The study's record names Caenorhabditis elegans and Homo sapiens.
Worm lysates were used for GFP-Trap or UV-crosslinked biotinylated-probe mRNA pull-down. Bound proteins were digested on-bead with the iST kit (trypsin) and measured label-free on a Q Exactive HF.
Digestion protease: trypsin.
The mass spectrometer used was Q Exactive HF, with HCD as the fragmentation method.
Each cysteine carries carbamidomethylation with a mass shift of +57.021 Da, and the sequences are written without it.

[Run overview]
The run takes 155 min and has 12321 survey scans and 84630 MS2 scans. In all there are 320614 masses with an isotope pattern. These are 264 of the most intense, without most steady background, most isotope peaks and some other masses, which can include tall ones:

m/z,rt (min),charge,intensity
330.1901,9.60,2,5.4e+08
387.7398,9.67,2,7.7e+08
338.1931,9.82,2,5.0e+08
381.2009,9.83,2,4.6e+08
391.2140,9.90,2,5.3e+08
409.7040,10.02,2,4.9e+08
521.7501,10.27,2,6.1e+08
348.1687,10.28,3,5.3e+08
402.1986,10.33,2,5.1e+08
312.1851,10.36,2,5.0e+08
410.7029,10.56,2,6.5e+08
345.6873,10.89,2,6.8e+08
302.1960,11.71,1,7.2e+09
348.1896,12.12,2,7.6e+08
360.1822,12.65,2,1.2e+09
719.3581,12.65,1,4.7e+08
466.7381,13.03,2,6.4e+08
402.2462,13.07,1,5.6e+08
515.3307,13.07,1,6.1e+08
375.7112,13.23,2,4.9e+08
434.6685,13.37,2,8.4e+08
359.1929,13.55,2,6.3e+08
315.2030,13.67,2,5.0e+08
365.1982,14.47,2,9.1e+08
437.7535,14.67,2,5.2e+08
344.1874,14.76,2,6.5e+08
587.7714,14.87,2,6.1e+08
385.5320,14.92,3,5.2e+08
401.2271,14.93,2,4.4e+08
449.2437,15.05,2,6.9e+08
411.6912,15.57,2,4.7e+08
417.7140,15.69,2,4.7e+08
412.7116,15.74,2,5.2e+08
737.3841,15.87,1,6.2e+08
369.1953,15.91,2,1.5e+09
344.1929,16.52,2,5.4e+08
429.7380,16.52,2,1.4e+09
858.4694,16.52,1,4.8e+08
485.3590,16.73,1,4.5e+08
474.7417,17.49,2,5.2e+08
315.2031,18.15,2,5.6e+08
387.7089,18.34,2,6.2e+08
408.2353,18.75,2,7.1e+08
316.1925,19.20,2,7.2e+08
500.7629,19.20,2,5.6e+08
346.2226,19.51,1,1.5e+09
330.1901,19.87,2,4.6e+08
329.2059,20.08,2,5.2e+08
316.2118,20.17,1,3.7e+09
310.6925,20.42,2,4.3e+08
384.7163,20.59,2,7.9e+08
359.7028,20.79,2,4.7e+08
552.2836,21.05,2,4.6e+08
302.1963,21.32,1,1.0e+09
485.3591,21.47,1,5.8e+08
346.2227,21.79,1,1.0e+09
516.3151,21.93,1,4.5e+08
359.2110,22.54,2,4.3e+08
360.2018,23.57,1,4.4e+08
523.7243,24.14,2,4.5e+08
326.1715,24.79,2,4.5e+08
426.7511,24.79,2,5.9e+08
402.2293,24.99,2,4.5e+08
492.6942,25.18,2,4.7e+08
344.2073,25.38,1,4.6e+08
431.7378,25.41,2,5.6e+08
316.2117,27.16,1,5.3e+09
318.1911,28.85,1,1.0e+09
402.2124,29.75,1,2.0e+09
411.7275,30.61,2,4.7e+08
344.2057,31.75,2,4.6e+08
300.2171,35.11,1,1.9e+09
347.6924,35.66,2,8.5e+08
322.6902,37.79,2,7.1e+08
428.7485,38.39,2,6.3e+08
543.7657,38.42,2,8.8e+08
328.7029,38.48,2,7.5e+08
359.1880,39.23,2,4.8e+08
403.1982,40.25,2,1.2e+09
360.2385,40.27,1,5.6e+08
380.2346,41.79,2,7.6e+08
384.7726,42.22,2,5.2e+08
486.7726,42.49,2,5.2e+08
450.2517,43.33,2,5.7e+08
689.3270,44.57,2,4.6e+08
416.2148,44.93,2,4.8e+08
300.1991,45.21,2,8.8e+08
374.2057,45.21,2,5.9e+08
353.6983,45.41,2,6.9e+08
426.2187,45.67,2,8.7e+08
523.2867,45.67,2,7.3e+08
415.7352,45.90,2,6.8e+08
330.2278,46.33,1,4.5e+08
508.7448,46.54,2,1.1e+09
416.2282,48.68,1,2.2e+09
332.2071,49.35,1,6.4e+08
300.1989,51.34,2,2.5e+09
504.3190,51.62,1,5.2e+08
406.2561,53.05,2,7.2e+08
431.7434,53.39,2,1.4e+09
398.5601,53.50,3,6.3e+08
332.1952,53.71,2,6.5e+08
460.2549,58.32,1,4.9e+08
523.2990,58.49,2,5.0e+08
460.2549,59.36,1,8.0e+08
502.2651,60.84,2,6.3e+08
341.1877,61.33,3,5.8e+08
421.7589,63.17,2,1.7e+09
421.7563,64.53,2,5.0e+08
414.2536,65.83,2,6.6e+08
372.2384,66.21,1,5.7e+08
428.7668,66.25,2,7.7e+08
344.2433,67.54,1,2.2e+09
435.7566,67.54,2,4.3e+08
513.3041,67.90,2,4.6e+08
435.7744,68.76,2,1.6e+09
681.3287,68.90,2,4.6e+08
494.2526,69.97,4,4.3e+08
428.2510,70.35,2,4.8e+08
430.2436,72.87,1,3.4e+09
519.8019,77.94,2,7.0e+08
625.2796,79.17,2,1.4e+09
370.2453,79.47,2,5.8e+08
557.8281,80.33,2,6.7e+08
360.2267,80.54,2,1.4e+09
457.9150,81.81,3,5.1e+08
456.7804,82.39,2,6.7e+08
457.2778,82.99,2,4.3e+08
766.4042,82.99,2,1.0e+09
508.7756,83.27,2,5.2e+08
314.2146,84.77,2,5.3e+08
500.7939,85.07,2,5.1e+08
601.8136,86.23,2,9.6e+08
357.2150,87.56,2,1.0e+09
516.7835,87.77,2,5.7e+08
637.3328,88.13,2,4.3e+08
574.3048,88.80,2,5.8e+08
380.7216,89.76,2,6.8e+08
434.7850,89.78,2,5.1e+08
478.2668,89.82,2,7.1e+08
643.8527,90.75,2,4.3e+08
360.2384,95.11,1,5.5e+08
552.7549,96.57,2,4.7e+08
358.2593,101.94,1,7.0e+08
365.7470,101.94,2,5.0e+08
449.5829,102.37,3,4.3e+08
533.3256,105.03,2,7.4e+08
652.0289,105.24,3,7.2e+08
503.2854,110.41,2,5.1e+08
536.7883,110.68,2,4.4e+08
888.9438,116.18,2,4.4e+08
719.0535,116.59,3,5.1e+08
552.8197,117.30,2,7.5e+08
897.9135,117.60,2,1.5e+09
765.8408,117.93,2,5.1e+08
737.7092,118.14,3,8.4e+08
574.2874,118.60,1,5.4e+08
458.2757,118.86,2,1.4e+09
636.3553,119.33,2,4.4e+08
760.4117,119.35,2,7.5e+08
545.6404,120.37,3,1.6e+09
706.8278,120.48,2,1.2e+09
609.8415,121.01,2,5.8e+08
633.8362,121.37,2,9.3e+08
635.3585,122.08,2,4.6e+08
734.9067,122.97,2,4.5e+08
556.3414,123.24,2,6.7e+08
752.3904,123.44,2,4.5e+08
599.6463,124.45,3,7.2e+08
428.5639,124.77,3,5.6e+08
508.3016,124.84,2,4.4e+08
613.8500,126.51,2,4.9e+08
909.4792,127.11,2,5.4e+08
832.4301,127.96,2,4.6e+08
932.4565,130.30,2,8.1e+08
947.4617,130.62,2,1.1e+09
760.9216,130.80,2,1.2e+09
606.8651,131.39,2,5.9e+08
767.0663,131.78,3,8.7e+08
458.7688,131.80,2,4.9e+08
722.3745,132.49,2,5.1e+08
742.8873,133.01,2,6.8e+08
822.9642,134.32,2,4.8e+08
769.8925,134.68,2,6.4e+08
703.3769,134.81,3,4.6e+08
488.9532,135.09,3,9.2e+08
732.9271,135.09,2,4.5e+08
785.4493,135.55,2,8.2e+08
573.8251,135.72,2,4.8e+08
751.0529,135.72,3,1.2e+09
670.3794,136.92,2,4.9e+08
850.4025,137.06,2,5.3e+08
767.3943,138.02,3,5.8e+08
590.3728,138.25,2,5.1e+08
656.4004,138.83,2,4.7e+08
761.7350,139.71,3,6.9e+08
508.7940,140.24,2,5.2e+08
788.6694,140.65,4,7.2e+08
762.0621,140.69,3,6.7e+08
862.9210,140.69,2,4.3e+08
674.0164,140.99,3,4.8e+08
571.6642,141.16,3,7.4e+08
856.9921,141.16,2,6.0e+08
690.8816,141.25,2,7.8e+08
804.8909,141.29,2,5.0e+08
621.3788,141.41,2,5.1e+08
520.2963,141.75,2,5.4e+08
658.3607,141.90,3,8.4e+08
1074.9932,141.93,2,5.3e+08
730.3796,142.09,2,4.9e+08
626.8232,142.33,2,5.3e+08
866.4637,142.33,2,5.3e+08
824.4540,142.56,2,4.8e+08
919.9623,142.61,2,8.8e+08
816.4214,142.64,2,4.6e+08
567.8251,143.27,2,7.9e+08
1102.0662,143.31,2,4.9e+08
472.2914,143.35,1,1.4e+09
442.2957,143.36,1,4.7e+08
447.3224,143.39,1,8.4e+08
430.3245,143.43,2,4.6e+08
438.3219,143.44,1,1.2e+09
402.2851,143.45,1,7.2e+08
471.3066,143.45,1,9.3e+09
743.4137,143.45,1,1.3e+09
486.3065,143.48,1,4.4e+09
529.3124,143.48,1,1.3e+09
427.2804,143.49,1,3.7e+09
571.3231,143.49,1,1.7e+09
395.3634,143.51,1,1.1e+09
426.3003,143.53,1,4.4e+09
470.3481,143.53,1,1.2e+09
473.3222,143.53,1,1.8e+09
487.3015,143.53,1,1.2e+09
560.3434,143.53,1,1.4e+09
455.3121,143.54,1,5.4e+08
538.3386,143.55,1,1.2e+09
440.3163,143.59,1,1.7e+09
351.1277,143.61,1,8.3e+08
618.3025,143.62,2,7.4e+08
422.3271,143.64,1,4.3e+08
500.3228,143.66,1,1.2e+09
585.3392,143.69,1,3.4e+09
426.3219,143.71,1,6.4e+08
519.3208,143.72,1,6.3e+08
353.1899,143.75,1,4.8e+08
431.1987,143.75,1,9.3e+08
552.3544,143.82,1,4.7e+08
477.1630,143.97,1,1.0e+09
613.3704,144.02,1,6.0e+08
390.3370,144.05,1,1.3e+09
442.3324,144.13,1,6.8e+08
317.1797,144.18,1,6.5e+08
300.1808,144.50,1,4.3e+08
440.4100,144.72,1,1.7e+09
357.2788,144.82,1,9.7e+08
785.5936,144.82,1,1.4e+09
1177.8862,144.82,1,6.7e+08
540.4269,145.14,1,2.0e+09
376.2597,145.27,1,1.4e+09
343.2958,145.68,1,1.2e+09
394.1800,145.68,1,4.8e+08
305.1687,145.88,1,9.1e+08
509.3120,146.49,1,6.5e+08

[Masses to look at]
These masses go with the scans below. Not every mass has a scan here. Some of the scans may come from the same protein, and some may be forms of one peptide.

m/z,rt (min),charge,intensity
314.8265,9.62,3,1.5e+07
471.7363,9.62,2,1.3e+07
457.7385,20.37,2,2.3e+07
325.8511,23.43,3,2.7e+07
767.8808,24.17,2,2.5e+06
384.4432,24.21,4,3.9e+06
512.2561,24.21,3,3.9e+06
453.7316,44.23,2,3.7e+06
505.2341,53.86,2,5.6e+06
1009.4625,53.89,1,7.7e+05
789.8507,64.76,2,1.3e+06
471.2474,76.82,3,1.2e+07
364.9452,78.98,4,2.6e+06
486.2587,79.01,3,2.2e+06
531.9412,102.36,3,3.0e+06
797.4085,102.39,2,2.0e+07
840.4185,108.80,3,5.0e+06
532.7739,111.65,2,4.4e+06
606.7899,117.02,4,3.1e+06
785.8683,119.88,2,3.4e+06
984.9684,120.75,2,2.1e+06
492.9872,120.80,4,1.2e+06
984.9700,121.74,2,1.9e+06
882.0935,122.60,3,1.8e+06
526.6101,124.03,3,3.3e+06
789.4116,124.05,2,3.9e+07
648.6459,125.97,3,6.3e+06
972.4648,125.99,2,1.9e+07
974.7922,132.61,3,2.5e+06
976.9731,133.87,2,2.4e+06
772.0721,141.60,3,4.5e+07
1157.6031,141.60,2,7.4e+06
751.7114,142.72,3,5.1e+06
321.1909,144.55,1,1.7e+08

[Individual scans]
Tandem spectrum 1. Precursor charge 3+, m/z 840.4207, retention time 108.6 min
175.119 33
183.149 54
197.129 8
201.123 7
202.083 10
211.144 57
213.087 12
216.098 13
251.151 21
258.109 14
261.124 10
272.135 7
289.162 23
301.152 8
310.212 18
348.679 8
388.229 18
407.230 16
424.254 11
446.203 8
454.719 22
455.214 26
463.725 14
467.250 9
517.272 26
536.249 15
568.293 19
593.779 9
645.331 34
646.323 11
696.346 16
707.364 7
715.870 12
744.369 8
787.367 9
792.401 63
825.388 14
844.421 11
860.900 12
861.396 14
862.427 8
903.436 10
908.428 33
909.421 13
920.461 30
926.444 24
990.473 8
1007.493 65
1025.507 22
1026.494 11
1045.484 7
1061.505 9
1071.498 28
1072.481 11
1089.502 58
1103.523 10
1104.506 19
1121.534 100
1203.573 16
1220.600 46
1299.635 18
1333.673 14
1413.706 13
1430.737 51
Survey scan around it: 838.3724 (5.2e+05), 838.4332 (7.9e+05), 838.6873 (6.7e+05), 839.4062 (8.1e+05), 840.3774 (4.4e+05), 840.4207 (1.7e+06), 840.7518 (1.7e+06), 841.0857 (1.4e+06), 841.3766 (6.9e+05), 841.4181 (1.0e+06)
Best candidate: LHGM[Oxidation]IQETYPLVNSQFQEVNR - 99%
From: Peroxidase skpo-1 (skpo-1, Q20616)
Peaks accounted for: 175.119 (y1), 289.162 (y2), 388.229 (y3), 517.272 (y4), 645.331 (y5), 792.401 (y6), 920.461 (y7), 1007.493 (y8), 1121.534 (y9), 1220.600 (y10), 1333.673 (y11), 1430.737 (y12), 715.870 (y12^2), 1203.573 (y20^2), 251.151 (b2), 455.214 (b4), 568.293 (b5), 696.346 (b6), 348.679 (b6^2), 825.388 (b7), 926.444 (b8), 463.725 (b8^2), 1089.502 (b9), 593.779 (b10^2), 1299.635 (b11), 272.135 (y2-17), 903.436 (y7-17), 990.473 (y8-17), 1103.523 (y9-18), 1104.506 (y9-17), 1413.706 (y12-17), 707.364 (y12-17^2), 908.428 (b8-18), 909.421 (b8-17), 454.719 (b8-18^2), 1025.507 (b9-64), 1071.498 (b9-18), 1072.481 (b9-17), 536.249 (b9-18^2), 1061.505 (a9), 183.149 (int(PL-28)), 202.083 (int(NS)), 211.144 (int(PL)), 216.098 (int(SQ)), 258.109 (int(QE)), 261.124 (int(M[Oxidation]I)), 301.152 (int(VNS)), 310.212 (int(PLV)), 424.254 (int(PLVN)), 446.203 (int(GM[Oxidation]IQ))

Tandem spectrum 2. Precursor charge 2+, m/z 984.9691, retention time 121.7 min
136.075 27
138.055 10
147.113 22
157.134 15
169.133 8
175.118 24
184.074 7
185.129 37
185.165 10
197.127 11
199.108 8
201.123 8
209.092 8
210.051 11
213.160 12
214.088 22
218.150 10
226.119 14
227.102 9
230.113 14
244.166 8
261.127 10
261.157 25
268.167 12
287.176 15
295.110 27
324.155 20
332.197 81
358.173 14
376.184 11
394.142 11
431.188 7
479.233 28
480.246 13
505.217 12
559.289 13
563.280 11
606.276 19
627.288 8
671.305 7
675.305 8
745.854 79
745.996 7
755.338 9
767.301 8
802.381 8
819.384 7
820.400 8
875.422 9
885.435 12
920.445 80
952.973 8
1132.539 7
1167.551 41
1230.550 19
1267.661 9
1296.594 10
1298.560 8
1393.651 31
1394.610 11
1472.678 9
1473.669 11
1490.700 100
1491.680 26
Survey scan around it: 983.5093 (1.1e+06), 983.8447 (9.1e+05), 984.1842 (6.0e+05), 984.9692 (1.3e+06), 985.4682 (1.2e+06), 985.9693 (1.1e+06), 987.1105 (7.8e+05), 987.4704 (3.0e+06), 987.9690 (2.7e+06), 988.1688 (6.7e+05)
Best candidate: LAFM[Oxidation]PPEPSYTITEDNK - 99%
From: Alpha/beta hydrolase domain-containing protein aho-3 (aho-3, Q21221)
Peaks accounted for: 147.113 (y1), 261.157 (y2), 376.184 (y3), 606.276 (y5), 820.400 (y7), 1167.551 (y10), 1296.594 (y11), 1393.651 (y12), 1490.700 (y13), 745.854 (y13^2), 185.129 (b2), 332.197 (b3), 479.233 (b4), 802.381 (b7), 358.173 (y3-18), 1472.678 (y13-18), 1473.669 (y13-17), 157.134 (a2), 952.973 (p-64^2), 199.108 (int(PE-28)), 209.092 (int(PE-18)), 227.102 (int(PE)), 295.110 (int(FM[Oxidation])), 324.155 (int(PPE)), 671.305 (int(PPEPSY)), 136.075 (Y immonium)

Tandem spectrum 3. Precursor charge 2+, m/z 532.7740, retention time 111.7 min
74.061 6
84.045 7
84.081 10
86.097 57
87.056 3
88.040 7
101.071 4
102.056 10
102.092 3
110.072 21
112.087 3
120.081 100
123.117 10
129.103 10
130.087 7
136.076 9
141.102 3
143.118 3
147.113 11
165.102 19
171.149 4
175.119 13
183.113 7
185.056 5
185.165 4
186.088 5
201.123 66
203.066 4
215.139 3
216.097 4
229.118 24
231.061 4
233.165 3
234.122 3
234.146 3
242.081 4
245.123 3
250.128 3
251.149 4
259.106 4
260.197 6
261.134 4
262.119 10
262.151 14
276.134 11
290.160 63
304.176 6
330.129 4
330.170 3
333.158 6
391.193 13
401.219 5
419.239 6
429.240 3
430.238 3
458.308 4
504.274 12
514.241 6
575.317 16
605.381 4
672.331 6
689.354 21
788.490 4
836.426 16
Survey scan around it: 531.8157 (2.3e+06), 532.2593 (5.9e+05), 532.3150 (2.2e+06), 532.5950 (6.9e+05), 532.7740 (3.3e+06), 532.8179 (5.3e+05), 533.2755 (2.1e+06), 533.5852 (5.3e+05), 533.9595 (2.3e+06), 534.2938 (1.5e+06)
Best candidate: DLFNAIESR - 99%
From: Catalase-2 (ctl-1, O61235)
Peaks accounted for: 175.119 (y1), 262.151 (y2), 391.193 (y3), 504.274 (y4), 575.317 (y5), 689.354 (y6), 836.426 (y7), 229.118 (b2), 245.123 (y2-17), 672.331 (y6-17), 88.040 (a1), 201.123 (a2), 186.088 (int(NA)), 234.122 (int(FN-28)), 262.119 (int(FN)), 333.158 (int(FNA)), 84.045 (E-18 immonium), 86.097 (L/I immonium), 87.056 (N immonium), 102.056 (E immonium), 112.087 (R-17 immonium), 120.081 (F immonium)

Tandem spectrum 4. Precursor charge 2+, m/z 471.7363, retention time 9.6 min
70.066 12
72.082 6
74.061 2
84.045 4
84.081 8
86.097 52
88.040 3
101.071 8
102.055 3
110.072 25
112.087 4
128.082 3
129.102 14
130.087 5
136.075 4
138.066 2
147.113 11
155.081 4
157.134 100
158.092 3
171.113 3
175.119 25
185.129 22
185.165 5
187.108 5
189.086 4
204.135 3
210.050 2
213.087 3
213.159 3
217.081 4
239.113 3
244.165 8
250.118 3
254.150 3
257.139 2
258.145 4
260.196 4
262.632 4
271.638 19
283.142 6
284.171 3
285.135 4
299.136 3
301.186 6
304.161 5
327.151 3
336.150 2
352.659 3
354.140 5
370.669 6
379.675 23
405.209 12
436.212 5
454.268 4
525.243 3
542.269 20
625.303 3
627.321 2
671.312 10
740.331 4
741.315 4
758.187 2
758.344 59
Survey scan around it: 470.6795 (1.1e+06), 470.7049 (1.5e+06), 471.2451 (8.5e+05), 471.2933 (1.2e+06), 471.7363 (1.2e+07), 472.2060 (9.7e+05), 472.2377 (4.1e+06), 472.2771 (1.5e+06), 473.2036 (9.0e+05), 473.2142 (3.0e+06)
Best candidate: AISEHTER - 99%
From: DNA replication licensing factor mcm-6 (mcm-6, P34647)
Peaks accounted for: 175.119 (y1), 304.161 (y2), 405.209 (y3), 542.269 (y4), 271.638 (y4^2), 671.312 (y5), 758.344 (y6), 379.675 (y6^2), 436.212 (y7^2), 185.129 (b2), 158.092 (y1-17), 525.243 (y4-17), 262.632 (y4-18^2), 327.151 (y5-18^2), 740.331 (y6-18), 741.315 (y6-17), 370.669 (y6-18^2), 254.150 (b3-18), 157.134 (a2), 244.165 (a3), 189.086 (int(SE-28)), 217.081 (int(SE)), 239.113 (int(HT)), 354.140 (int(SEH)), 74.061 (T immonium), 84.045 (E-18 immonium), 86.097 (L/I immonium), 102.055 (E immonium), 110.072 (H immonium), 112.087 (R-17 immonium)

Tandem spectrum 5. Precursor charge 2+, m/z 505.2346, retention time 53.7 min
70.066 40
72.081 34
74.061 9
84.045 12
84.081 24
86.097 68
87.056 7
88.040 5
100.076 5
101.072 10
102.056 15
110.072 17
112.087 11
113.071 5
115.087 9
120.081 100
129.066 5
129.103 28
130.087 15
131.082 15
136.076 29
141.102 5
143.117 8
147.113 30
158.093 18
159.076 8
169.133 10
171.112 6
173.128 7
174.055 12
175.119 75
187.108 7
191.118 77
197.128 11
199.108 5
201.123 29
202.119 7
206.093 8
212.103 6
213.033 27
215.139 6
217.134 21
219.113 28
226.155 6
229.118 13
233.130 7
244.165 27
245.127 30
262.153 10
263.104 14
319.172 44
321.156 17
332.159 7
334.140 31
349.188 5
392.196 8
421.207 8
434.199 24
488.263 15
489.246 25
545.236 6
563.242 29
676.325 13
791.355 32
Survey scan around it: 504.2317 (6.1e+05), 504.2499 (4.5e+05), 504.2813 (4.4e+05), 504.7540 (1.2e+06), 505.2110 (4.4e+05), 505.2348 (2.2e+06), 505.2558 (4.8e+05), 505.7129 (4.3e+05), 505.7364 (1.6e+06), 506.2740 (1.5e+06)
Best candidate: AFDIEN[Deamidated]GSR - 99%
From: Peroxidase skpo-1 (skpo-1, Q20616)
Peaks accounted for: 175.119 (y1), 262.153 (y2), 319.172 (y3), 434.199 (y4), 563.242 (y5), 676.325 (y6), 791.355 (y7), 219.113 (b2), 334.140 (b3), 158.093 (y1-17), 245.127 (y2-17), 545.236 (y5-18), 191.118 (a2), 201.123 (int(DI-28)), 229.118 (int(DI)), 263.104 (int(FD)), 84.045 (E-18 immonium), 86.097 (L/I immonium), 88.040 (D immonium), 102.056 (E immonium), 112.087 (R-17 immonium), 120.081 (F immonium)

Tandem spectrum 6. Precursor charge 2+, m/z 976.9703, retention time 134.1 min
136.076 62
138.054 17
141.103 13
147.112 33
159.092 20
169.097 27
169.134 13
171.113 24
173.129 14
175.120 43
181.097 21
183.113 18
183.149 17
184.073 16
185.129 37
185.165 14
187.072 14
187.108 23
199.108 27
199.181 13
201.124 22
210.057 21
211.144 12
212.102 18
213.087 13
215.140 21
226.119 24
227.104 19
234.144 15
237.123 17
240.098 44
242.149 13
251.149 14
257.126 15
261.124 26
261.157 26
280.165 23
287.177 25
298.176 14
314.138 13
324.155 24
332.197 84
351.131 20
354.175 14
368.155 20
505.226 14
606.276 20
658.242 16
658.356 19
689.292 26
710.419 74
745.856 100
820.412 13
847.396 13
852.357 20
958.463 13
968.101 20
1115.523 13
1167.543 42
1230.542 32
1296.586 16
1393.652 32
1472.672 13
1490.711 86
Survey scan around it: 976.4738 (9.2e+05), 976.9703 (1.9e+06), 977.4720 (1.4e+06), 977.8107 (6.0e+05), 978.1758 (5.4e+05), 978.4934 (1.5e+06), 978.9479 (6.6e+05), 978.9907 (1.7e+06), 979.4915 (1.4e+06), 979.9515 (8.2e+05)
Against scan 2, this peptide measures about 16.00 Da lighter. Recurring here: that scan's y2, y5, y7, y10, y11, y12, y13 and y13^2.
Best candidate: LAFMPPEPSYTITEDNK - 99%
From: Alpha/beta hydrolase domain-containing protein aho-3 (aho-3, Q21221)
Peaks accounted for: 147.112 (y1), 261.157 (y2), 505.226 (y4), 606.276 (y5), 820.412 (y7), 1167.543 (y10), 1296.586 (y11), 1393.652 (y12), 1490.711 (y13), 745.856 (y13^2), 185.129 (b2), 332.197 (b3), 1472.672 (y13-18), 1115.523 (b10-18), 324.155 (int(PPE)), 136.076 (Y immonium)

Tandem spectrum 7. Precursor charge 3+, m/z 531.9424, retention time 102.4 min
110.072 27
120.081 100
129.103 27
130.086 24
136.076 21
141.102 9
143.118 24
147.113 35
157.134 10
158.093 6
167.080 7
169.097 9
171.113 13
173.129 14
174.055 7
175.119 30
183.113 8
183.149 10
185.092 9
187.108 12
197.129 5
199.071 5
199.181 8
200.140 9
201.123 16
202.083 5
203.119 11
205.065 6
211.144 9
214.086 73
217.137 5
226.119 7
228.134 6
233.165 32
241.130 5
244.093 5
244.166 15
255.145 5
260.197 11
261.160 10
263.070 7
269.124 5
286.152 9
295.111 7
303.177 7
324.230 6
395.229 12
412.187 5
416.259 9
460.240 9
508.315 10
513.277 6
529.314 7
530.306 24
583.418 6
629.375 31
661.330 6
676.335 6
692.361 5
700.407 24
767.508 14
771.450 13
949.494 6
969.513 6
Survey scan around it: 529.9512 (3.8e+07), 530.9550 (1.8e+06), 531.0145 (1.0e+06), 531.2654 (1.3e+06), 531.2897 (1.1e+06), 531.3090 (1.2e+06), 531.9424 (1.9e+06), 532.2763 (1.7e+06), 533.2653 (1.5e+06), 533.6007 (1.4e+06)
Best candidate: LFGGSVDM[Oxidation]AAVNIQR - 99%
From: Peroxidase skpo-1 (skpo-1, Q20616)
Peaks accounted for: 175.119 (y1), 303.177 (y2), 416.259 (y3), 530.306 (y4), 629.375 (y5), 700.407 (y6), 771.450 (y7), 261.160 (b2), 676.335 (b7), 158.093 (y1-17), 286.152 (y2-17), 513.277 (y4-17), 969.513 (y9-64), 233.165 (a2), 202.083 (int(GGS)), 120.081 (F immonium)

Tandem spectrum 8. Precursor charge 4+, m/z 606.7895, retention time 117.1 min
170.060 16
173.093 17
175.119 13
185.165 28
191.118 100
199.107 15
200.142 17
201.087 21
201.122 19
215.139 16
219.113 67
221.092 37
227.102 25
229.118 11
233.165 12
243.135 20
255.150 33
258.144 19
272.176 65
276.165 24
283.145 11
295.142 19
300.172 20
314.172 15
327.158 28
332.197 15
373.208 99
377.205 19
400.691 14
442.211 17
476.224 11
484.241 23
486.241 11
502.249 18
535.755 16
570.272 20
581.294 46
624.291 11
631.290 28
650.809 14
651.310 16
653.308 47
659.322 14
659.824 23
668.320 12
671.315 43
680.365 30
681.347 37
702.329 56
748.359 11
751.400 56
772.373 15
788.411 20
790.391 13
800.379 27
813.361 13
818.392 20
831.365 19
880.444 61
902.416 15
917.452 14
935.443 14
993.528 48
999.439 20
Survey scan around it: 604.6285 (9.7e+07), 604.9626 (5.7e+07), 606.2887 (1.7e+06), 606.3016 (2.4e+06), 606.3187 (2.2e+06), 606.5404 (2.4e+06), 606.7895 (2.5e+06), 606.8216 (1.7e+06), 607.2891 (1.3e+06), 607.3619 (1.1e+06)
Best candidate: WLADLVHHDFTANAEAEEPEK selected as M+2 - 80%; or WLADLVHHDFTAN[Deamidated]AEAEEPEK selected as M+1 - 5%
Either deamidation, or the instrument picked a heavier isotope.
From: Pseudouridylate synthase 1 homolog (pus-1, Q9XXN0)
Peaks accounted for (top candidate): 373.208 (y3), 502.249 (y4), 631.290 (y5), 702.329 (y6), 831.365 (y7), 902.416 (y8), 300.172 (b2), 486.241 (b4), 668.320 (b11^2), 258.144 (y2-18), 484.241 (y4-18), 813.361 (y7-18), 999.439 (y9-17), 680.365 (b6-18), 659.322 (b11-18^2), 272.176 (a2), 659.824 (b11-18^2 iso1)

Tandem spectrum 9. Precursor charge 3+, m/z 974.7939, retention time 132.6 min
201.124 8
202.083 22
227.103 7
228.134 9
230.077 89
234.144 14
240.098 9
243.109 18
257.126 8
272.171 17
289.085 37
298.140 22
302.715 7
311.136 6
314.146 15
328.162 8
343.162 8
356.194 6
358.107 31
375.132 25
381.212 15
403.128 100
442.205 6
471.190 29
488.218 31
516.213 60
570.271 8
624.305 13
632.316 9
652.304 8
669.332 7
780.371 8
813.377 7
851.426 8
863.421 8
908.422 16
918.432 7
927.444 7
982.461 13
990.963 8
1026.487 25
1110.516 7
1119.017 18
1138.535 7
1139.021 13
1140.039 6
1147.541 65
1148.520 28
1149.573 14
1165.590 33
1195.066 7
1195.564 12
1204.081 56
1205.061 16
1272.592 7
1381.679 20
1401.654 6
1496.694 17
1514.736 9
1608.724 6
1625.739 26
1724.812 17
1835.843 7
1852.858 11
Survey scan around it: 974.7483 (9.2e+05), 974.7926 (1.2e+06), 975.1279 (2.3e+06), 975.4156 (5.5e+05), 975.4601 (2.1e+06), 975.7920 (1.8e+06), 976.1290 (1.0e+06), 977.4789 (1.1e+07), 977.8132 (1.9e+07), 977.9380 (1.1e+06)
Best candidate: [Acetyl]-MDNIIGGQAQQVEDTDGTRVQNEFSK - 99%
From: DNA replication licensing factor mcm-6 (mcm-6, P34647)
Peaks accounted for: 234.144 (y2), 381.212 (y3), 624.305 (y5), 851.426 (y7), 1165.590 (y10), 1381.679 (y12), 1496.694 (y13), 1625.739 (y14), 813.377 (y14^2), 1724.812 (y15), 1852.858 (y16), 990.963 (y17^2), 1026.487 (y18^2), 1119.017 (y20^2), 1147.541 (y21^2), 1204.081 (y22^2), 289.085 (b2), 403.128 (b3), 516.213 (b4), 1608.724 (y14-17), 1835.843 (y16-17), 918.432 (y16-17^2), 982.461 (y17-17^2), 1110.516 (y20-17^2), 1138.535 (y21-18^2), 1139.021 (y21-17^2), 1195.066 (y22-18^2), 1195.564 (y22-17^2), 375.132 (a3), 488.218 (a4), 202.083 (int(DN-28)), 228.134 (int(NI)), 230.077 (int(DN)), 243.109 (int(QN)), 257.126 (int(QQ)), 314.146 (int(GGQA)), 328.162 (int(QAQ)), 343.162 (int(DNI)), 356.194 (int(QQV))

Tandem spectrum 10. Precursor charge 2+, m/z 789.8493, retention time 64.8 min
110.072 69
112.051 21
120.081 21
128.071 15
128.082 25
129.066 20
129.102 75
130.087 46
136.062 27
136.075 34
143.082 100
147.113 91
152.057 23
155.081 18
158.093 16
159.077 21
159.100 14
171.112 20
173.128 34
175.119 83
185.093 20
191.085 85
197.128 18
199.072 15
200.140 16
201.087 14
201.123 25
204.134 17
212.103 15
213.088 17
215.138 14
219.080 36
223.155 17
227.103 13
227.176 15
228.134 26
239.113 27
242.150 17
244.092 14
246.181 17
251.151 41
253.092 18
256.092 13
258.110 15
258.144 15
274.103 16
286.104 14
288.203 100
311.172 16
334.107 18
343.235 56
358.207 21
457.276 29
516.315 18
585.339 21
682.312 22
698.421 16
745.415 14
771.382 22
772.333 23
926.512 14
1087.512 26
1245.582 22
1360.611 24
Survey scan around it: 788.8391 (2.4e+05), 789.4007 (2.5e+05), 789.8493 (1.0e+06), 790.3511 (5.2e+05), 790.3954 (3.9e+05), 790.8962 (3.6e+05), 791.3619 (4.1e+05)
Best candidate: SMDGTCNN[Deamidated]LQNPVK - 60%; or SMDGTCN[Deamidated]NLQNPVK - 40%
The fragments leave the site open.
From: Peroxidase skpo-1 (skpo-1, Q20616)
Peaks accounted for (top candidate): 147.113 (y1), 246.181 (y2), 343.235 (y3), 457.276 (y4), 585.339 (y5), 698.421 (y6), 1087.512 (y9), 1245.582 (y11), 1360.611 (y12), 219.080 (b2), 334.107 (b3), 129.102 (y1-18), 130.087 (y1-17), 191.085 (a2), 256.092 (int(DGT-18)), 274.103 (int(DGT)), 311.172 (int(NPV))

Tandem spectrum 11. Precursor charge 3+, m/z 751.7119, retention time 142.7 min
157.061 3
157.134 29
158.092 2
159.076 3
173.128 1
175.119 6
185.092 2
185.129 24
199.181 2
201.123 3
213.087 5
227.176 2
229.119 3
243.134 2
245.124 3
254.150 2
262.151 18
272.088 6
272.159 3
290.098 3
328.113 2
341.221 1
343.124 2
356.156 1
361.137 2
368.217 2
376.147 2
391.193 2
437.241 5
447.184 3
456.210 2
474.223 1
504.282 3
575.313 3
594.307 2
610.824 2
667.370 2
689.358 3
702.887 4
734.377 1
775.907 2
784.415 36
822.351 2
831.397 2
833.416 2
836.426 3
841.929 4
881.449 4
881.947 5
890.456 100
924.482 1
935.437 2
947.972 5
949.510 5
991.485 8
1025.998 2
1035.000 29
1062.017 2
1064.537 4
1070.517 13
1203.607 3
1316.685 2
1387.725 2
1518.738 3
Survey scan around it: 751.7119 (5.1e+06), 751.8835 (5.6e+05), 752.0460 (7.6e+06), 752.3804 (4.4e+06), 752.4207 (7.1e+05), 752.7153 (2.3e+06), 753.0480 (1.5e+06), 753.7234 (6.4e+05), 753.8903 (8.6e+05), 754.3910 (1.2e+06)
Compared with scan 3, this peptide measures about 1188.58 Da heavier. Recurring here: scan 3's y1, y2, y3, y4, y5, y6 and y7.
Best candidate: LASSDPDYAIRDLFNAIESR - 99%
From: Catalase-2 (ctl-1, O61235)
Peaks accounted for: 175.119 (y1), 262.151 (y2), 391.193 (y3), 504.282 (y4), 575.313 (y5), 689.358 (y6), 836.426 (y7), 949.510 (y8), 1064.537 (y9), 610.824 (y10^2), 667.370 (y11^2), 702.887 (y12^2), 784.415 (y13^2), 841.929 (y14^2), 890.456 (y15^2), 947.972 (y16^2), 991.485 (y17^2), 1035.000 (y18^2), 1070.517 (y19^2), 185.129 (b2), 272.159 (b3), 474.223 (b5), 158.092 (y1-17), 245.124 (y2-17), 1203.607 (y10-17), 1316.685 (y11-17), 1387.725 (y12-17), 775.907 (y13-17^2), 833.416 (y14-17^2), 881.449 (y15-18^2), 881.947 (y15-17^2), 1025.998 (y18-18^2), 254.150 (b3-18), 456.210 (b5-18), 831.397 (b15-17^2), 157.134 (a2), 159.076 (int(AS)), 185.092 (int(DP-28)), 201.123 (int(DL-28)), 213.087 (int(DP)), 229.119 (int(DL)), 243.134 (int(IE)), 272.088 (int(SSD-18)), 290.098 (int(SSD)), 328.113 (int(DPD)), 361.137 (int(ASSD)), 376.147 (int(PDY))

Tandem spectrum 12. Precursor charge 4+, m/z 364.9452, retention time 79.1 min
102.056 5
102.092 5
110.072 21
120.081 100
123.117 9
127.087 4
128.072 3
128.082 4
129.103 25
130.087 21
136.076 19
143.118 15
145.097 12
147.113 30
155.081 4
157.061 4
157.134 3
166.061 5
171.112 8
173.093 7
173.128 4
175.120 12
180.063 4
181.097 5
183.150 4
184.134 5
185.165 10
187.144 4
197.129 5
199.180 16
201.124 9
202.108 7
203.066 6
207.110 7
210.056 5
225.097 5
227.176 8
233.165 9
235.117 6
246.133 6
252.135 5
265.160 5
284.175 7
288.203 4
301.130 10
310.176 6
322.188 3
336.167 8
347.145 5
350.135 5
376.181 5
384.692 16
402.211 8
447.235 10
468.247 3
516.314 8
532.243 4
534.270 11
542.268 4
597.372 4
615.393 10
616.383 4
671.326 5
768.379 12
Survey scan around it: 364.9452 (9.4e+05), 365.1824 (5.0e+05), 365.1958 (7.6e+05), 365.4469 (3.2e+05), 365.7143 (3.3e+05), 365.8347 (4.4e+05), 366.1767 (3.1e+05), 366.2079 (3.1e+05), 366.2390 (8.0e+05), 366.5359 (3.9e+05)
Best candidate: ILFSDLPHSHYK - 99%
From: Endoplasmic reticulum oxidoreductin-1 (ero-1, Q7YTU4)
Peaks accounted for: 147.113 (y1), 310.176 (y2), 447.235 (y3), 534.270 (y4), 671.326 (y5), 336.167 (y5^2), 768.379 (y6), 384.692 (y6^2), 542.268 (y9^2), 227.176 (b2), 129.103 (y1-18), 130.087 (y1-17), 376.181 (y6-17^2), 199.180 (a2), 203.066 (int(SD)), 225.097 (int(HS)), 235.117 (int(PH)), 301.130 (int(HY)), 350.135 (int(FSD)), 110.072 (H immonium), 120.081 (F immonium), 136.076 (Y immonium)

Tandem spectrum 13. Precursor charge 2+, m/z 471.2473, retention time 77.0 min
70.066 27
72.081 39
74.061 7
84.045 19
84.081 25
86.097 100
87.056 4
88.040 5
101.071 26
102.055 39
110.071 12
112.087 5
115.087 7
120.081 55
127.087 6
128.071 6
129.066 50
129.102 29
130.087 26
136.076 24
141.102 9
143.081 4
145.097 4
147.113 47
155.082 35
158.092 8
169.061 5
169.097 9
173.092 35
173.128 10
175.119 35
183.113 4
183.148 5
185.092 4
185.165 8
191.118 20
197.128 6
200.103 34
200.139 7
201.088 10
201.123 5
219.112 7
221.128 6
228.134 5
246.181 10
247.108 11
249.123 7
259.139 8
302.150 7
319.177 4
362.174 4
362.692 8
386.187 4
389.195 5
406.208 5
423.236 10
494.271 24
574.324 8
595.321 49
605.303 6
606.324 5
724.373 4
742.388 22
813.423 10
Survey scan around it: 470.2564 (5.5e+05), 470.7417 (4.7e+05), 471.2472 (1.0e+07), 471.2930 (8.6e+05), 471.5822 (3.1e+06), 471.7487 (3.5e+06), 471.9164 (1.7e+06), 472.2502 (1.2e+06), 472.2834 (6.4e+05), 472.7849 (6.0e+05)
Best candidate: GAAFTAFTR - 99%
From: Peroxidase skpo-1 (skpo-1, Q20616)
Peaks accounted for: 175.119 (y1), 423.236 (y3), 494.271 (y4), 595.321 (y5), 742.388 (y6), 813.423 (y7), 129.066 (b2), 200.103 (b3), 158.092 (y1-17), 259.139 (y2-17), 406.208 (y3-17), 724.373 (y6-18), 362.692 (y6-18^2), 101.071 (a2), 74.061 (T immonium), 112.087 (R-17 immonium), 120.081 (F immonium)

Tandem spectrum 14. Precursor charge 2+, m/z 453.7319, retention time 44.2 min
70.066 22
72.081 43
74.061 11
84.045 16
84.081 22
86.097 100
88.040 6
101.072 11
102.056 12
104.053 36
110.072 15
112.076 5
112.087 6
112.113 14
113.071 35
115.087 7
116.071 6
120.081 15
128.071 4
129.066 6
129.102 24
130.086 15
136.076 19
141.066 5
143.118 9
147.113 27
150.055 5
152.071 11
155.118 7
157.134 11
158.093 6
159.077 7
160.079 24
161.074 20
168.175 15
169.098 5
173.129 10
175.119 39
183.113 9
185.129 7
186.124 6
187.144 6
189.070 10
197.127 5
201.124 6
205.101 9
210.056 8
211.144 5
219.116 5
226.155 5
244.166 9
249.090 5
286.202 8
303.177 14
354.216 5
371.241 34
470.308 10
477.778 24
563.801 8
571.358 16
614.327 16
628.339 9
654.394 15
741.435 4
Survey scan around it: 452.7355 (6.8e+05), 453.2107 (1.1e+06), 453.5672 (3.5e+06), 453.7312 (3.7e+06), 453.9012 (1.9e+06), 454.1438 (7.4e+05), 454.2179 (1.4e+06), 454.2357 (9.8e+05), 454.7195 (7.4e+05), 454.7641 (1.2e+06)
Best candidate: GMM[Oxidation]TVPVR - 98%
From: Peroxidase skpo-1 (skpo-1, Q20616)
Peaks accounted for: 175.119 (y1), 371.241 (y3), 470.308 (y4), 571.358 (y5), 189.070 (b2), 158.093 (y1-17), 354.216 (y3-17), 654.394 (y6-64), 161.074 (a2), 70.066 (P immonium), 72.081 (V immonium), 74.061 (T immonium), 104.053 (M immonium), 112.087 (R-17 immonium)

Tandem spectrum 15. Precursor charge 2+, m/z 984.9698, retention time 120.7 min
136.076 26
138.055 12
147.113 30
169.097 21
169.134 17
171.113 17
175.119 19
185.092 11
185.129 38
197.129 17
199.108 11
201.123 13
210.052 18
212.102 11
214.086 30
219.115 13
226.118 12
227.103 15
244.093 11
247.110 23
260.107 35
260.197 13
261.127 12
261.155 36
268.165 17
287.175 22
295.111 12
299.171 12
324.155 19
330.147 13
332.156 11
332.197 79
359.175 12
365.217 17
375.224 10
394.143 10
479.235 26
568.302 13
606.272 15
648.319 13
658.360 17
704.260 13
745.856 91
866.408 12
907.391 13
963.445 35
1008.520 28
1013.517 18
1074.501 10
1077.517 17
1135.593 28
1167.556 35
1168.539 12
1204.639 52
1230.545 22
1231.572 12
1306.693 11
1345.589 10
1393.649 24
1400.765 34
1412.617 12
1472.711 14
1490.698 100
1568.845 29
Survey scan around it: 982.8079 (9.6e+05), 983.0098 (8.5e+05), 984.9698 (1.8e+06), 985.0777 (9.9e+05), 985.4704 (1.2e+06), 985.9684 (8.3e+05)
Same precursor as scan 2. Shared peaks include scan 2's b4, y1, y2, y5, y10, y12, y13 and y13^2.
Best candidate: LAFM[Oxidation]PPEPSYTITEDNK - 99%
From: Alpha/beta hydrolase domain-containing protein aho-3 (aho-3, Q21221)
Peaks accounted for: 147.113 (y1), 261.155 (y2), 606.272 (y5), 1167.556 (y10), 1393.649 (y12), 1490.698 (y13), 745.856 (y13^2), 185.129 (b2), 332.197 (b3), 479.235 (b4), 324.155 (int(PPE)), 136.076 (Y immonium)

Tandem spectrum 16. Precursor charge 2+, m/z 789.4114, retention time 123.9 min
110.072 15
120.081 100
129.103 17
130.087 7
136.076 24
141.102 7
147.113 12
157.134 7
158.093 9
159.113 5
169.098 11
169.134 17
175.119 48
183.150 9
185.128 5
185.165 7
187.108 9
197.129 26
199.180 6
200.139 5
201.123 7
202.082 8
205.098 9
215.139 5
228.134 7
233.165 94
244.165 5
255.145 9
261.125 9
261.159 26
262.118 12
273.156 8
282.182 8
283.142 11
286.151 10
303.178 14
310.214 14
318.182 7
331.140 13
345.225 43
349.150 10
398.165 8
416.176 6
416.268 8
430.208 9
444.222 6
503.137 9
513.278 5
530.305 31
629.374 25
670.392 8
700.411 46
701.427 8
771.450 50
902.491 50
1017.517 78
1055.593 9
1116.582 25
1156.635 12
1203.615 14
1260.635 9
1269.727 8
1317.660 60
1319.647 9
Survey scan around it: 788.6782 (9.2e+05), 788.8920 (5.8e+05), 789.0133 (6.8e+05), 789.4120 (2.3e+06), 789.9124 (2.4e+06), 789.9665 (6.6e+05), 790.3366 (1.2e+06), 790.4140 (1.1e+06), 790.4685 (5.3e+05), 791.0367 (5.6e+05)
Relative to scan 7, this peptide measures about 16.00 Da lighter. Shared peaks include that scan's b2, y1, y2, y4, y5, y6 and y7.
Best candidate: LFGGSVDMAAVNIQR - 99%
From: Peroxidase skpo-1 (skpo-1, Q20616)
Peaks accounted for: 175.119 (y1), 303.178 (y2), 530.305 (y4), 629.374 (y5), 700.411 (y6), 771.450 (y7), 902.491 (y8), 1017.517 (y9), 1116.582 (y10), 1203.615 (y11), 1260.635 (y12), 1317.660 (y13), 261.159 (b2), 318.182 (b3), 158.093 (y1-17), 286.151 (y2-17), 513.278 (y4-17), 444.222 (b5-18), 233.165 (a2), 159.113 (int(SV-28)), 169.098 (int(SV-18)), 187.108 (int(SV)), 200.139 (int(NI-28)), 202.082 (int(GGS)), 205.098 (int(FG)), 228.134 (int(NI)), 262.118 (int(FGG)), 349.150 (int(FGGS)), 120.081 (F immonium)

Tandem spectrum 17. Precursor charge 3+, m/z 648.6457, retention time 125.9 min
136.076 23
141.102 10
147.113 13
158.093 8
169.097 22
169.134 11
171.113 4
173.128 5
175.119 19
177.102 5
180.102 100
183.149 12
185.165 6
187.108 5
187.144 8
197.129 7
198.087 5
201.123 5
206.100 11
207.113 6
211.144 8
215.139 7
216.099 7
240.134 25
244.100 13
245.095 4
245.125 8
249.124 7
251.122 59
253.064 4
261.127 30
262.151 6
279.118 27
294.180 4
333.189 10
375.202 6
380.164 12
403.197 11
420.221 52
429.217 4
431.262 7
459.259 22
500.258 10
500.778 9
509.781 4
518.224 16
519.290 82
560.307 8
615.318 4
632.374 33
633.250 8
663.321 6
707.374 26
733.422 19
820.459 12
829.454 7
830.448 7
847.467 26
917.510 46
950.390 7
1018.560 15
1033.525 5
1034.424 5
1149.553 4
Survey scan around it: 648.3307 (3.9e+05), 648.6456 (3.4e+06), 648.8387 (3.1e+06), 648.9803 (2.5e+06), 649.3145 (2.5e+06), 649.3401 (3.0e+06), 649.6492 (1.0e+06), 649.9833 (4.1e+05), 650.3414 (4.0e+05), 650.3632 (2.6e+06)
Best candidate: LM[Oxidation]PAAYDDGFNTLVSASR - 99%
From: Peroxidase skpo-1 (skpo-1, Q20616)
Peaks accounted for: 175.119 (y1), 262.151 (y2), 333.189 (y3), 420.221 (y4), 519.290 (y5), 632.374 (y6), 733.422 (y7), 847.467 (y8), 261.127 (b2), 429.217 (b4), 500.258 (b5), 663.321 (b6), 950.390 (b9), 158.093 (y1-17), 245.125 (y2-17), 403.197 (y4-17), 829.454 (y8-18), 1149.553 (y11-17), 197.129 (b2-64), 294.180 (b3-64), 240.134 (int(PAA)), 518.224 (int(PAAYD)), 633.250 (int(PAAYDD)), 136.076 (Y immonium)
Another precursor seems to contribute: MFTPLFEQGVK [z=2] - 147.113 (y1), 279.118 (b2), 380.164 (b3), 431.262 (y4), 560.307 (y5), 707.374 (y6), 820.459 (y7), 917.510 (y8), 1018.560 (y9)

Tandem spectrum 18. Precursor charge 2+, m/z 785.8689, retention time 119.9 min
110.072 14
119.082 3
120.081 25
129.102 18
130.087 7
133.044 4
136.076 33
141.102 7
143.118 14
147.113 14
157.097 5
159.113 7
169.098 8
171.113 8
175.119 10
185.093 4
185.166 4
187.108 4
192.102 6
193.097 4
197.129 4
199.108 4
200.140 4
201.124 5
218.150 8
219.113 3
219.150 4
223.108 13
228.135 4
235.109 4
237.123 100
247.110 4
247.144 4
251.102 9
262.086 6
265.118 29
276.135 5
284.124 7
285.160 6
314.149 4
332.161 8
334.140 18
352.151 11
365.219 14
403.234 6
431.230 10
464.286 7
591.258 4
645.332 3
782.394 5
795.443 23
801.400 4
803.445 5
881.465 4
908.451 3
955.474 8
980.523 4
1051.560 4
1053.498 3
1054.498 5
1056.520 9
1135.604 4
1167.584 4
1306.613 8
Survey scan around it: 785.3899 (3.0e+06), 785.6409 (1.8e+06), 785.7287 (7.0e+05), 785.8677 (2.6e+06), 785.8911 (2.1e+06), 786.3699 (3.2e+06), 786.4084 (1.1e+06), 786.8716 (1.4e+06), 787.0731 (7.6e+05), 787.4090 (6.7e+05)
Best candidate: TYSYTCPSFVFAK - 99%
From: Pseudouridylate synthase 1 homolog (pus-1, Q9XXN0)
Peaks accounted for: 147.113 (y1), 218.150 (y2), 365.219 (y3), 464.286 (y4), 795.443 (y7), 955.474 (y8), 1056.520 (y9), 1306.613 (y11), 265.118 (b2), 352.151 (b3), 129.102 (y1-18), 130.087 (y1-17), 200.140 (y2-18), 201.124 (y2-17), 247.110 (b2-18), 334.140 (b3-18), 237.123 (a2), 157.097 (int(PS-28)), 185.093 (int(PS)), 219.113 (int(FA)), 219.150 (int(FV-28)), 223.108 (int(YS-28)), 235.109 (int(SF)), 247.144 (int(FV)), 251.102 (int(YS)), 262.086 (int(TC)), 314.149 (int(PSF-18)), 332.161 (int(PSF)), 431.230 (int(PSFV)), 120.081 (F immonium), 133.044 (C(cam) immonium), 136.076 (Y immonium)

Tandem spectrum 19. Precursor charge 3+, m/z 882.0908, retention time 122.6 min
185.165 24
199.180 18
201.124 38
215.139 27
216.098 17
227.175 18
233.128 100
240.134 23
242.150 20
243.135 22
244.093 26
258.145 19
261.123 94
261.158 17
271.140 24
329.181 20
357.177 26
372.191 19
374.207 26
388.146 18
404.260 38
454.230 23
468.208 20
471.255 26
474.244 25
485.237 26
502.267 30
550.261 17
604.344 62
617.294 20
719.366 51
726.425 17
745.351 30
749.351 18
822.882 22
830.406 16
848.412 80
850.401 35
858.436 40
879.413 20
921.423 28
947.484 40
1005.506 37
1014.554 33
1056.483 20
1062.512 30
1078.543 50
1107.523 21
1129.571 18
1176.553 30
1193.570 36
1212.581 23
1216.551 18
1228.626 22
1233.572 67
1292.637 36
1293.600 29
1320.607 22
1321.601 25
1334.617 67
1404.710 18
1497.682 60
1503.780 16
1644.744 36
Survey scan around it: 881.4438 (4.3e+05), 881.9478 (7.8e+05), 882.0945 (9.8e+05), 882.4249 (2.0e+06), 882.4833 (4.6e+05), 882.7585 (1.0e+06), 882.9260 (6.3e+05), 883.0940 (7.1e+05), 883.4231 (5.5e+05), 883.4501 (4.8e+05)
Best candidate: AAPYLQNELFYTGNDVEDAETRK - 99%
From: Endoplasmic reticulum oxidoreductin-1 (ero-1, Q7YTU4)
Peaks accounted for: 404.260 (y3), 604.344 (y5), 719.366 (y6), 848.412 (y7), 947.484 (y8), 474.244 (y8^2), 1062.512 (y9), 1176.553 (y10), 1233.572 (y11), 617.294 (y11^2), 1334.617 (y12), 1497.682 (y13), 749.351 (y13^2), 1644.744 (y14), 822.882 (y14^2), 879.413 (y15^2), 240.134 (b3), 830.406 (y7-18), 1216.551 (y11-17), 1056.483 (y18-17^2), 1129.571 (b10-18), 1292.637 (b11-18), 1293.600 (b11-17), 215.139 (int(EL-28)), 216.098 (int(NE-28)), 233.128 (int(PY-28)), 242.150 (int(LQ)), 243.135 (int(EL)), 244.093 (int(NE)), 261.123 (int(PY)), 357.177 (int(NEL)), 374.207 (int(PYL)), 388.146 (int(TGND)), 485.237 (int(LQNE)), 502.267 (int(PYLQ)), 745.351 (int(PYLQNE))

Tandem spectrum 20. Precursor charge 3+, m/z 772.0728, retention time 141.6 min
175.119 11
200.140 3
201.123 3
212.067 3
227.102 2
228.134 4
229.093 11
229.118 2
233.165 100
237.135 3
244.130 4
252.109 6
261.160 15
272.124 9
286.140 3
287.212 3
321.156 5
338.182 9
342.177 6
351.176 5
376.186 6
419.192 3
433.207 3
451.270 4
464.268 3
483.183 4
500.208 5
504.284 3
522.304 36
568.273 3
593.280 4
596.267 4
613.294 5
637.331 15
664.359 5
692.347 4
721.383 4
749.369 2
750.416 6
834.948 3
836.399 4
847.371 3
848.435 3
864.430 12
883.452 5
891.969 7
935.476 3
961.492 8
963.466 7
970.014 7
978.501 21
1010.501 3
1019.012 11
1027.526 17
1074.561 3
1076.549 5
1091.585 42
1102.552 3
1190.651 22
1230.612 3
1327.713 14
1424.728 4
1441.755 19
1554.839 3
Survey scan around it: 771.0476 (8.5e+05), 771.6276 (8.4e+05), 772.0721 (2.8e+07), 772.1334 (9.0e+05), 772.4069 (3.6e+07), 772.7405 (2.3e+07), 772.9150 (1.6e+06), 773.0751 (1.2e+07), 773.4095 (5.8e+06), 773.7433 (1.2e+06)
Best candidate: FIDGVNNINHVLNNIDAIYR - 99%
From: Peroxidase skpo-1 (skpo-1, Q20616)
Peaks accounted for: 175.119 (y1), 338.182 (y2), 451.270 (y3), 522.304 (y4), 637.331 (y5), 750.416 (y6), 978.501 (y8), 1091.585 (y9), 1190.651 (y10), 1327.713 (y11), 664.359 (y11^2), 1441.755 (y12), 721.383 (y12^2), 1554.839 (y13), 834.948 (y14^2), 891.969 (y15^2), 970.014 (y17^2), 1027.526 (y18^2), 261.160 (b2), 376.186 (b3), 433.207 (b4), 321.156 (y2-17), 1074.561 (y9-17), 1424.728 (y12-17), 883.452 (y15-17^2), 1019.012 (y18-17^2), 233.165 (a2), 200.140 (int(NI-28)), 201.123 (int(ID-28)), 228.134 (int(NI)), 229.093 (int(NN)), 229.118 (int(ID)), 237.135 (int(HV)), 252.109 (int(NH)), 272.124 (int(DGV)), 286.140 (int(IDG)), 342.177 (int(NNI)), 351.176 (int(NHV))

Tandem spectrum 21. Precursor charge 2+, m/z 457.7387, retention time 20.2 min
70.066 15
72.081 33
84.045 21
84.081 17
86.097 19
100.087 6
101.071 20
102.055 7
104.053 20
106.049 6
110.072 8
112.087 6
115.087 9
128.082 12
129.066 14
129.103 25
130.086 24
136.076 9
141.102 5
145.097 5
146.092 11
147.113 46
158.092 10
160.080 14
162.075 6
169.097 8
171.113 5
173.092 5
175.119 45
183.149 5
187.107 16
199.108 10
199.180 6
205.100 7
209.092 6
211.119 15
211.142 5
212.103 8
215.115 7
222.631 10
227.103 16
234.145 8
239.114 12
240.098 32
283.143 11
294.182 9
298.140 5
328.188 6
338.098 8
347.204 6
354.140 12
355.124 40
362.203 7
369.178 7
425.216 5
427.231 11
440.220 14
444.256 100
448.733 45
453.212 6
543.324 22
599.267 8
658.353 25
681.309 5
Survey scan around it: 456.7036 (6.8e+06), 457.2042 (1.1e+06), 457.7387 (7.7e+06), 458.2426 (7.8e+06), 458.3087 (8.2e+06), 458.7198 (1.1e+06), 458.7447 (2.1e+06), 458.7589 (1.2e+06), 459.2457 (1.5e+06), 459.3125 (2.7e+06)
Best candidate: QQDVPTAR - 99%
From: Peroxidase skpo-1 (skpo-1, Q20616)
Peaks accounted for: 175.119 (y1), 347.204 (y3), 444.256 (y4), 222.631 (y4^2), 543.324 (y5), 658.353 (y6), 158.092 (y1-17), 427.231 (y4-17), 239.114 (b2-18), 240.098 (b2-17), 354.140 (b3-18), 355.124 (b3-17), 453.212 (b4-18), 101.071 (a1), 448.733 (p-18^2), 145.097 (int(TA-28)), 171.113 (int(PT-28)), 173.092 (int(TA)), 199.108 (int(PT)), 70.066 (P immonium), 72.081 (V immonium), 84.045 (Q-17 immonium), 112.087 (R-17 immonium)

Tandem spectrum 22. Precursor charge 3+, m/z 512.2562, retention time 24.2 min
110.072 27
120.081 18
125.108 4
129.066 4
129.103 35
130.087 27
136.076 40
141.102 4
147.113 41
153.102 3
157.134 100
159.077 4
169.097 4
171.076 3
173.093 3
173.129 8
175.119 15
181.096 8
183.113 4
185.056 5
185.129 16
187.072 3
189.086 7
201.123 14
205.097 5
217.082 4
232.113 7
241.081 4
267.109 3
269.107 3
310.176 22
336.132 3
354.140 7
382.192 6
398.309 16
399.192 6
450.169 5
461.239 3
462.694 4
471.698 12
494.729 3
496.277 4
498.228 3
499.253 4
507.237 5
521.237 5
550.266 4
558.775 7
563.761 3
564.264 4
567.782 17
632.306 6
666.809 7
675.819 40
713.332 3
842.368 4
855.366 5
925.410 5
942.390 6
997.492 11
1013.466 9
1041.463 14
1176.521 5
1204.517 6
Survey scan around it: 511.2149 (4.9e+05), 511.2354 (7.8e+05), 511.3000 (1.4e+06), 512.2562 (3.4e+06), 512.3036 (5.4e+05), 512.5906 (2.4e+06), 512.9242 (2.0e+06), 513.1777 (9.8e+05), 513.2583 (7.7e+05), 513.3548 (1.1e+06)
Against scan 4, this peptide measures about 592.29 Da heavier. Recurring here: that scan's b2. Shifted by that mass, divided by the ion's charge: that scan's y3 to 997.492 (y8 here), y4^2 to 567.782 (y9^2 here), y6^2 to 675.819 (y11^2 here).
Best candidate: AISEHTERDSVYK - 99%
From: DNA replication licensing factor mcm-6 (mcm-6, P34647)
Peaks accounted for: 147.113 (y1), 310.176 (y2), 496.277 (y4), 997.492 (y8), 499.253 (y8^2), 567.782 (y9^2), 632.306 (y10^2), 675.819 (y11^2), 185.129 (b2), 563.761 (b10^2), 129.103 (y1-18), 130.087 (y1-17), 558.775 (y9-18^2), 666.809 (y11-18^2), 157.134 (a2), 173.129 (int(IS-28)), 183.113 (int(IS-18)), 189.086 (int(SE-28)), 201.123 (int(IS)), 217.082 (int(SE)), 267.109 (int(EH)), 336.132 (int(SEH-18)), 354.140 (int(SEH)), 110.072 (H immonium), 136.076 (Y immonium), 564.264 (b10^2 iso1)

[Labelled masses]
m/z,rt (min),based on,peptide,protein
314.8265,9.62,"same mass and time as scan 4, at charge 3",AISEHTER,mcm-6
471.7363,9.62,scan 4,AISEHTER,mcm-6
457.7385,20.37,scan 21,QQDVPTAR,skpo-1
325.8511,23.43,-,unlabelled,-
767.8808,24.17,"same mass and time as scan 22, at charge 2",AISEHTERDSVYK,mcm-6
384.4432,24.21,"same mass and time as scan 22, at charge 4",AISEHTERDSVYK,mcm-6
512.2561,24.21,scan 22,AISEHTERDSVYK,mcm-6
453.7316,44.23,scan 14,GMM[Oxidation]TVPVR,skpo-1
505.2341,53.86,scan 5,AFDIEN[Deamidated]GSR,skpo-1
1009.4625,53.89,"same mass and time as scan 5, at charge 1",AFDIEN[Deamidated]GSR,skpo-1
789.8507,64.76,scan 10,SMDGTCNN[Deamidated]LQNPVK (site uncertain),skpo-1
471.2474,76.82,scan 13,GAAFTAFTR,skpo-1
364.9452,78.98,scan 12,ILFSDLPHSHYK,ero-1
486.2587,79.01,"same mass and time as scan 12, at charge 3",ILFSDLPHSHYK,ero-1
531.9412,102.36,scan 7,LFGGSVDM[Oxidation]AAVNIQR,skpo-1
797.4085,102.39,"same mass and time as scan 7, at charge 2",LFGGSVDM[Oxidation]AAVNIQR,skpo-1
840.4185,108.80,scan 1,LHGM[Oxidation]IQETYPLVNSQFQEVNR,skpo-1
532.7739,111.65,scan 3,DLFNAIESR,ctl-1
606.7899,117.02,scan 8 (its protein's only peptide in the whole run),WLADLVHHDFTANAEAEEPEK selected as M+2 (uncertain),pus-1 (rests on one peptide)
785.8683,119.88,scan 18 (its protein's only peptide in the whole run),TYSYTCPSFVFAK,pus-1 (rests on one peptide)
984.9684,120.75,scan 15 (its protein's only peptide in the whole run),LAFM[Oxidation]PPEPSYTITEDNK,aho-3 (rests on one peptide)
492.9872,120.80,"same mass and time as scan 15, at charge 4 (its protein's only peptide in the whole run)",LAFM[Oxidation]PPEPSYTITEDNK,aho-3 (rests on one peptide)
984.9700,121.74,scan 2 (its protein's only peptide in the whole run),LAFM[Oxidation]PPEPSYTITEDNK,aho-3 (rests on one peptide)
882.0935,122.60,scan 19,AAPYLQNELFYTGNDVEDAETRK,ero-1
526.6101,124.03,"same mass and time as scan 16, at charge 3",LFGGSVDMAAVNIQR,skpo-1
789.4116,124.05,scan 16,LFGGSVDMAAVNIQR,skpo-1
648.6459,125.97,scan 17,LM[Oxidation]PAAYDDGFNTLVSASR,skpo-1
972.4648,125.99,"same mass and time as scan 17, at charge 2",LM[Oxidation]PAAYDDGFNTLVSASR,skpo-1
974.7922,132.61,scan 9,[Acetyl]-MDNIIGGQAQQVEDTDGTRVQNEFSK,mcm-6
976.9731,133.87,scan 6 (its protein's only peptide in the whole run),LAFMPPEPSYTITEDNK,aho-3 (rests on one peptide)
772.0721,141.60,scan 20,FIDGVNNINHVLNNIDAIYR,skpo-1
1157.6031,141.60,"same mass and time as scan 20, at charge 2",FIDGVNNINHVLNNIDAIYR,skpo-1
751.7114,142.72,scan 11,LASSDPDYAIRDLFNAIESR,ctl-1
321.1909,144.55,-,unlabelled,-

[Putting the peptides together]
- Scans 1, 5, 7, 10, 13, 14, 16, 17, 20 and 21: 9 peptides of Peroxidase skpo-1 (skpo-1, Q20616). These scans cover residues 67-74, 145-185, 427-447, 450-477, 490-504 and 630-638 of its 655 residues.
- Scans 3 and 11: 2 peptides of Catalase-2 (ctl-1, O61235). These scans cover residues 249-268 of its 497 residues.
- Scans 4, 9 and 22: 3 peptides of DNA replication licensing factor mcm-6 (mcm-6, P34647). These scans cover residues 1-26 and 559-571 of its 810 residues.
- Scans 8 and 18: 2 peptides of Pseudouridylate synthase 1 homolog (pus-1, Q9XXN0). These scans cover residues 151-163 and 346-366 of its 415 residues.
- Scans 12 and 19: 2 peptides of Endoplasmic reticulum oxidoreductin-1 (ero-1, Q7YTU4). These scans cover residues 313-335 and 407-418 of its 478 residues.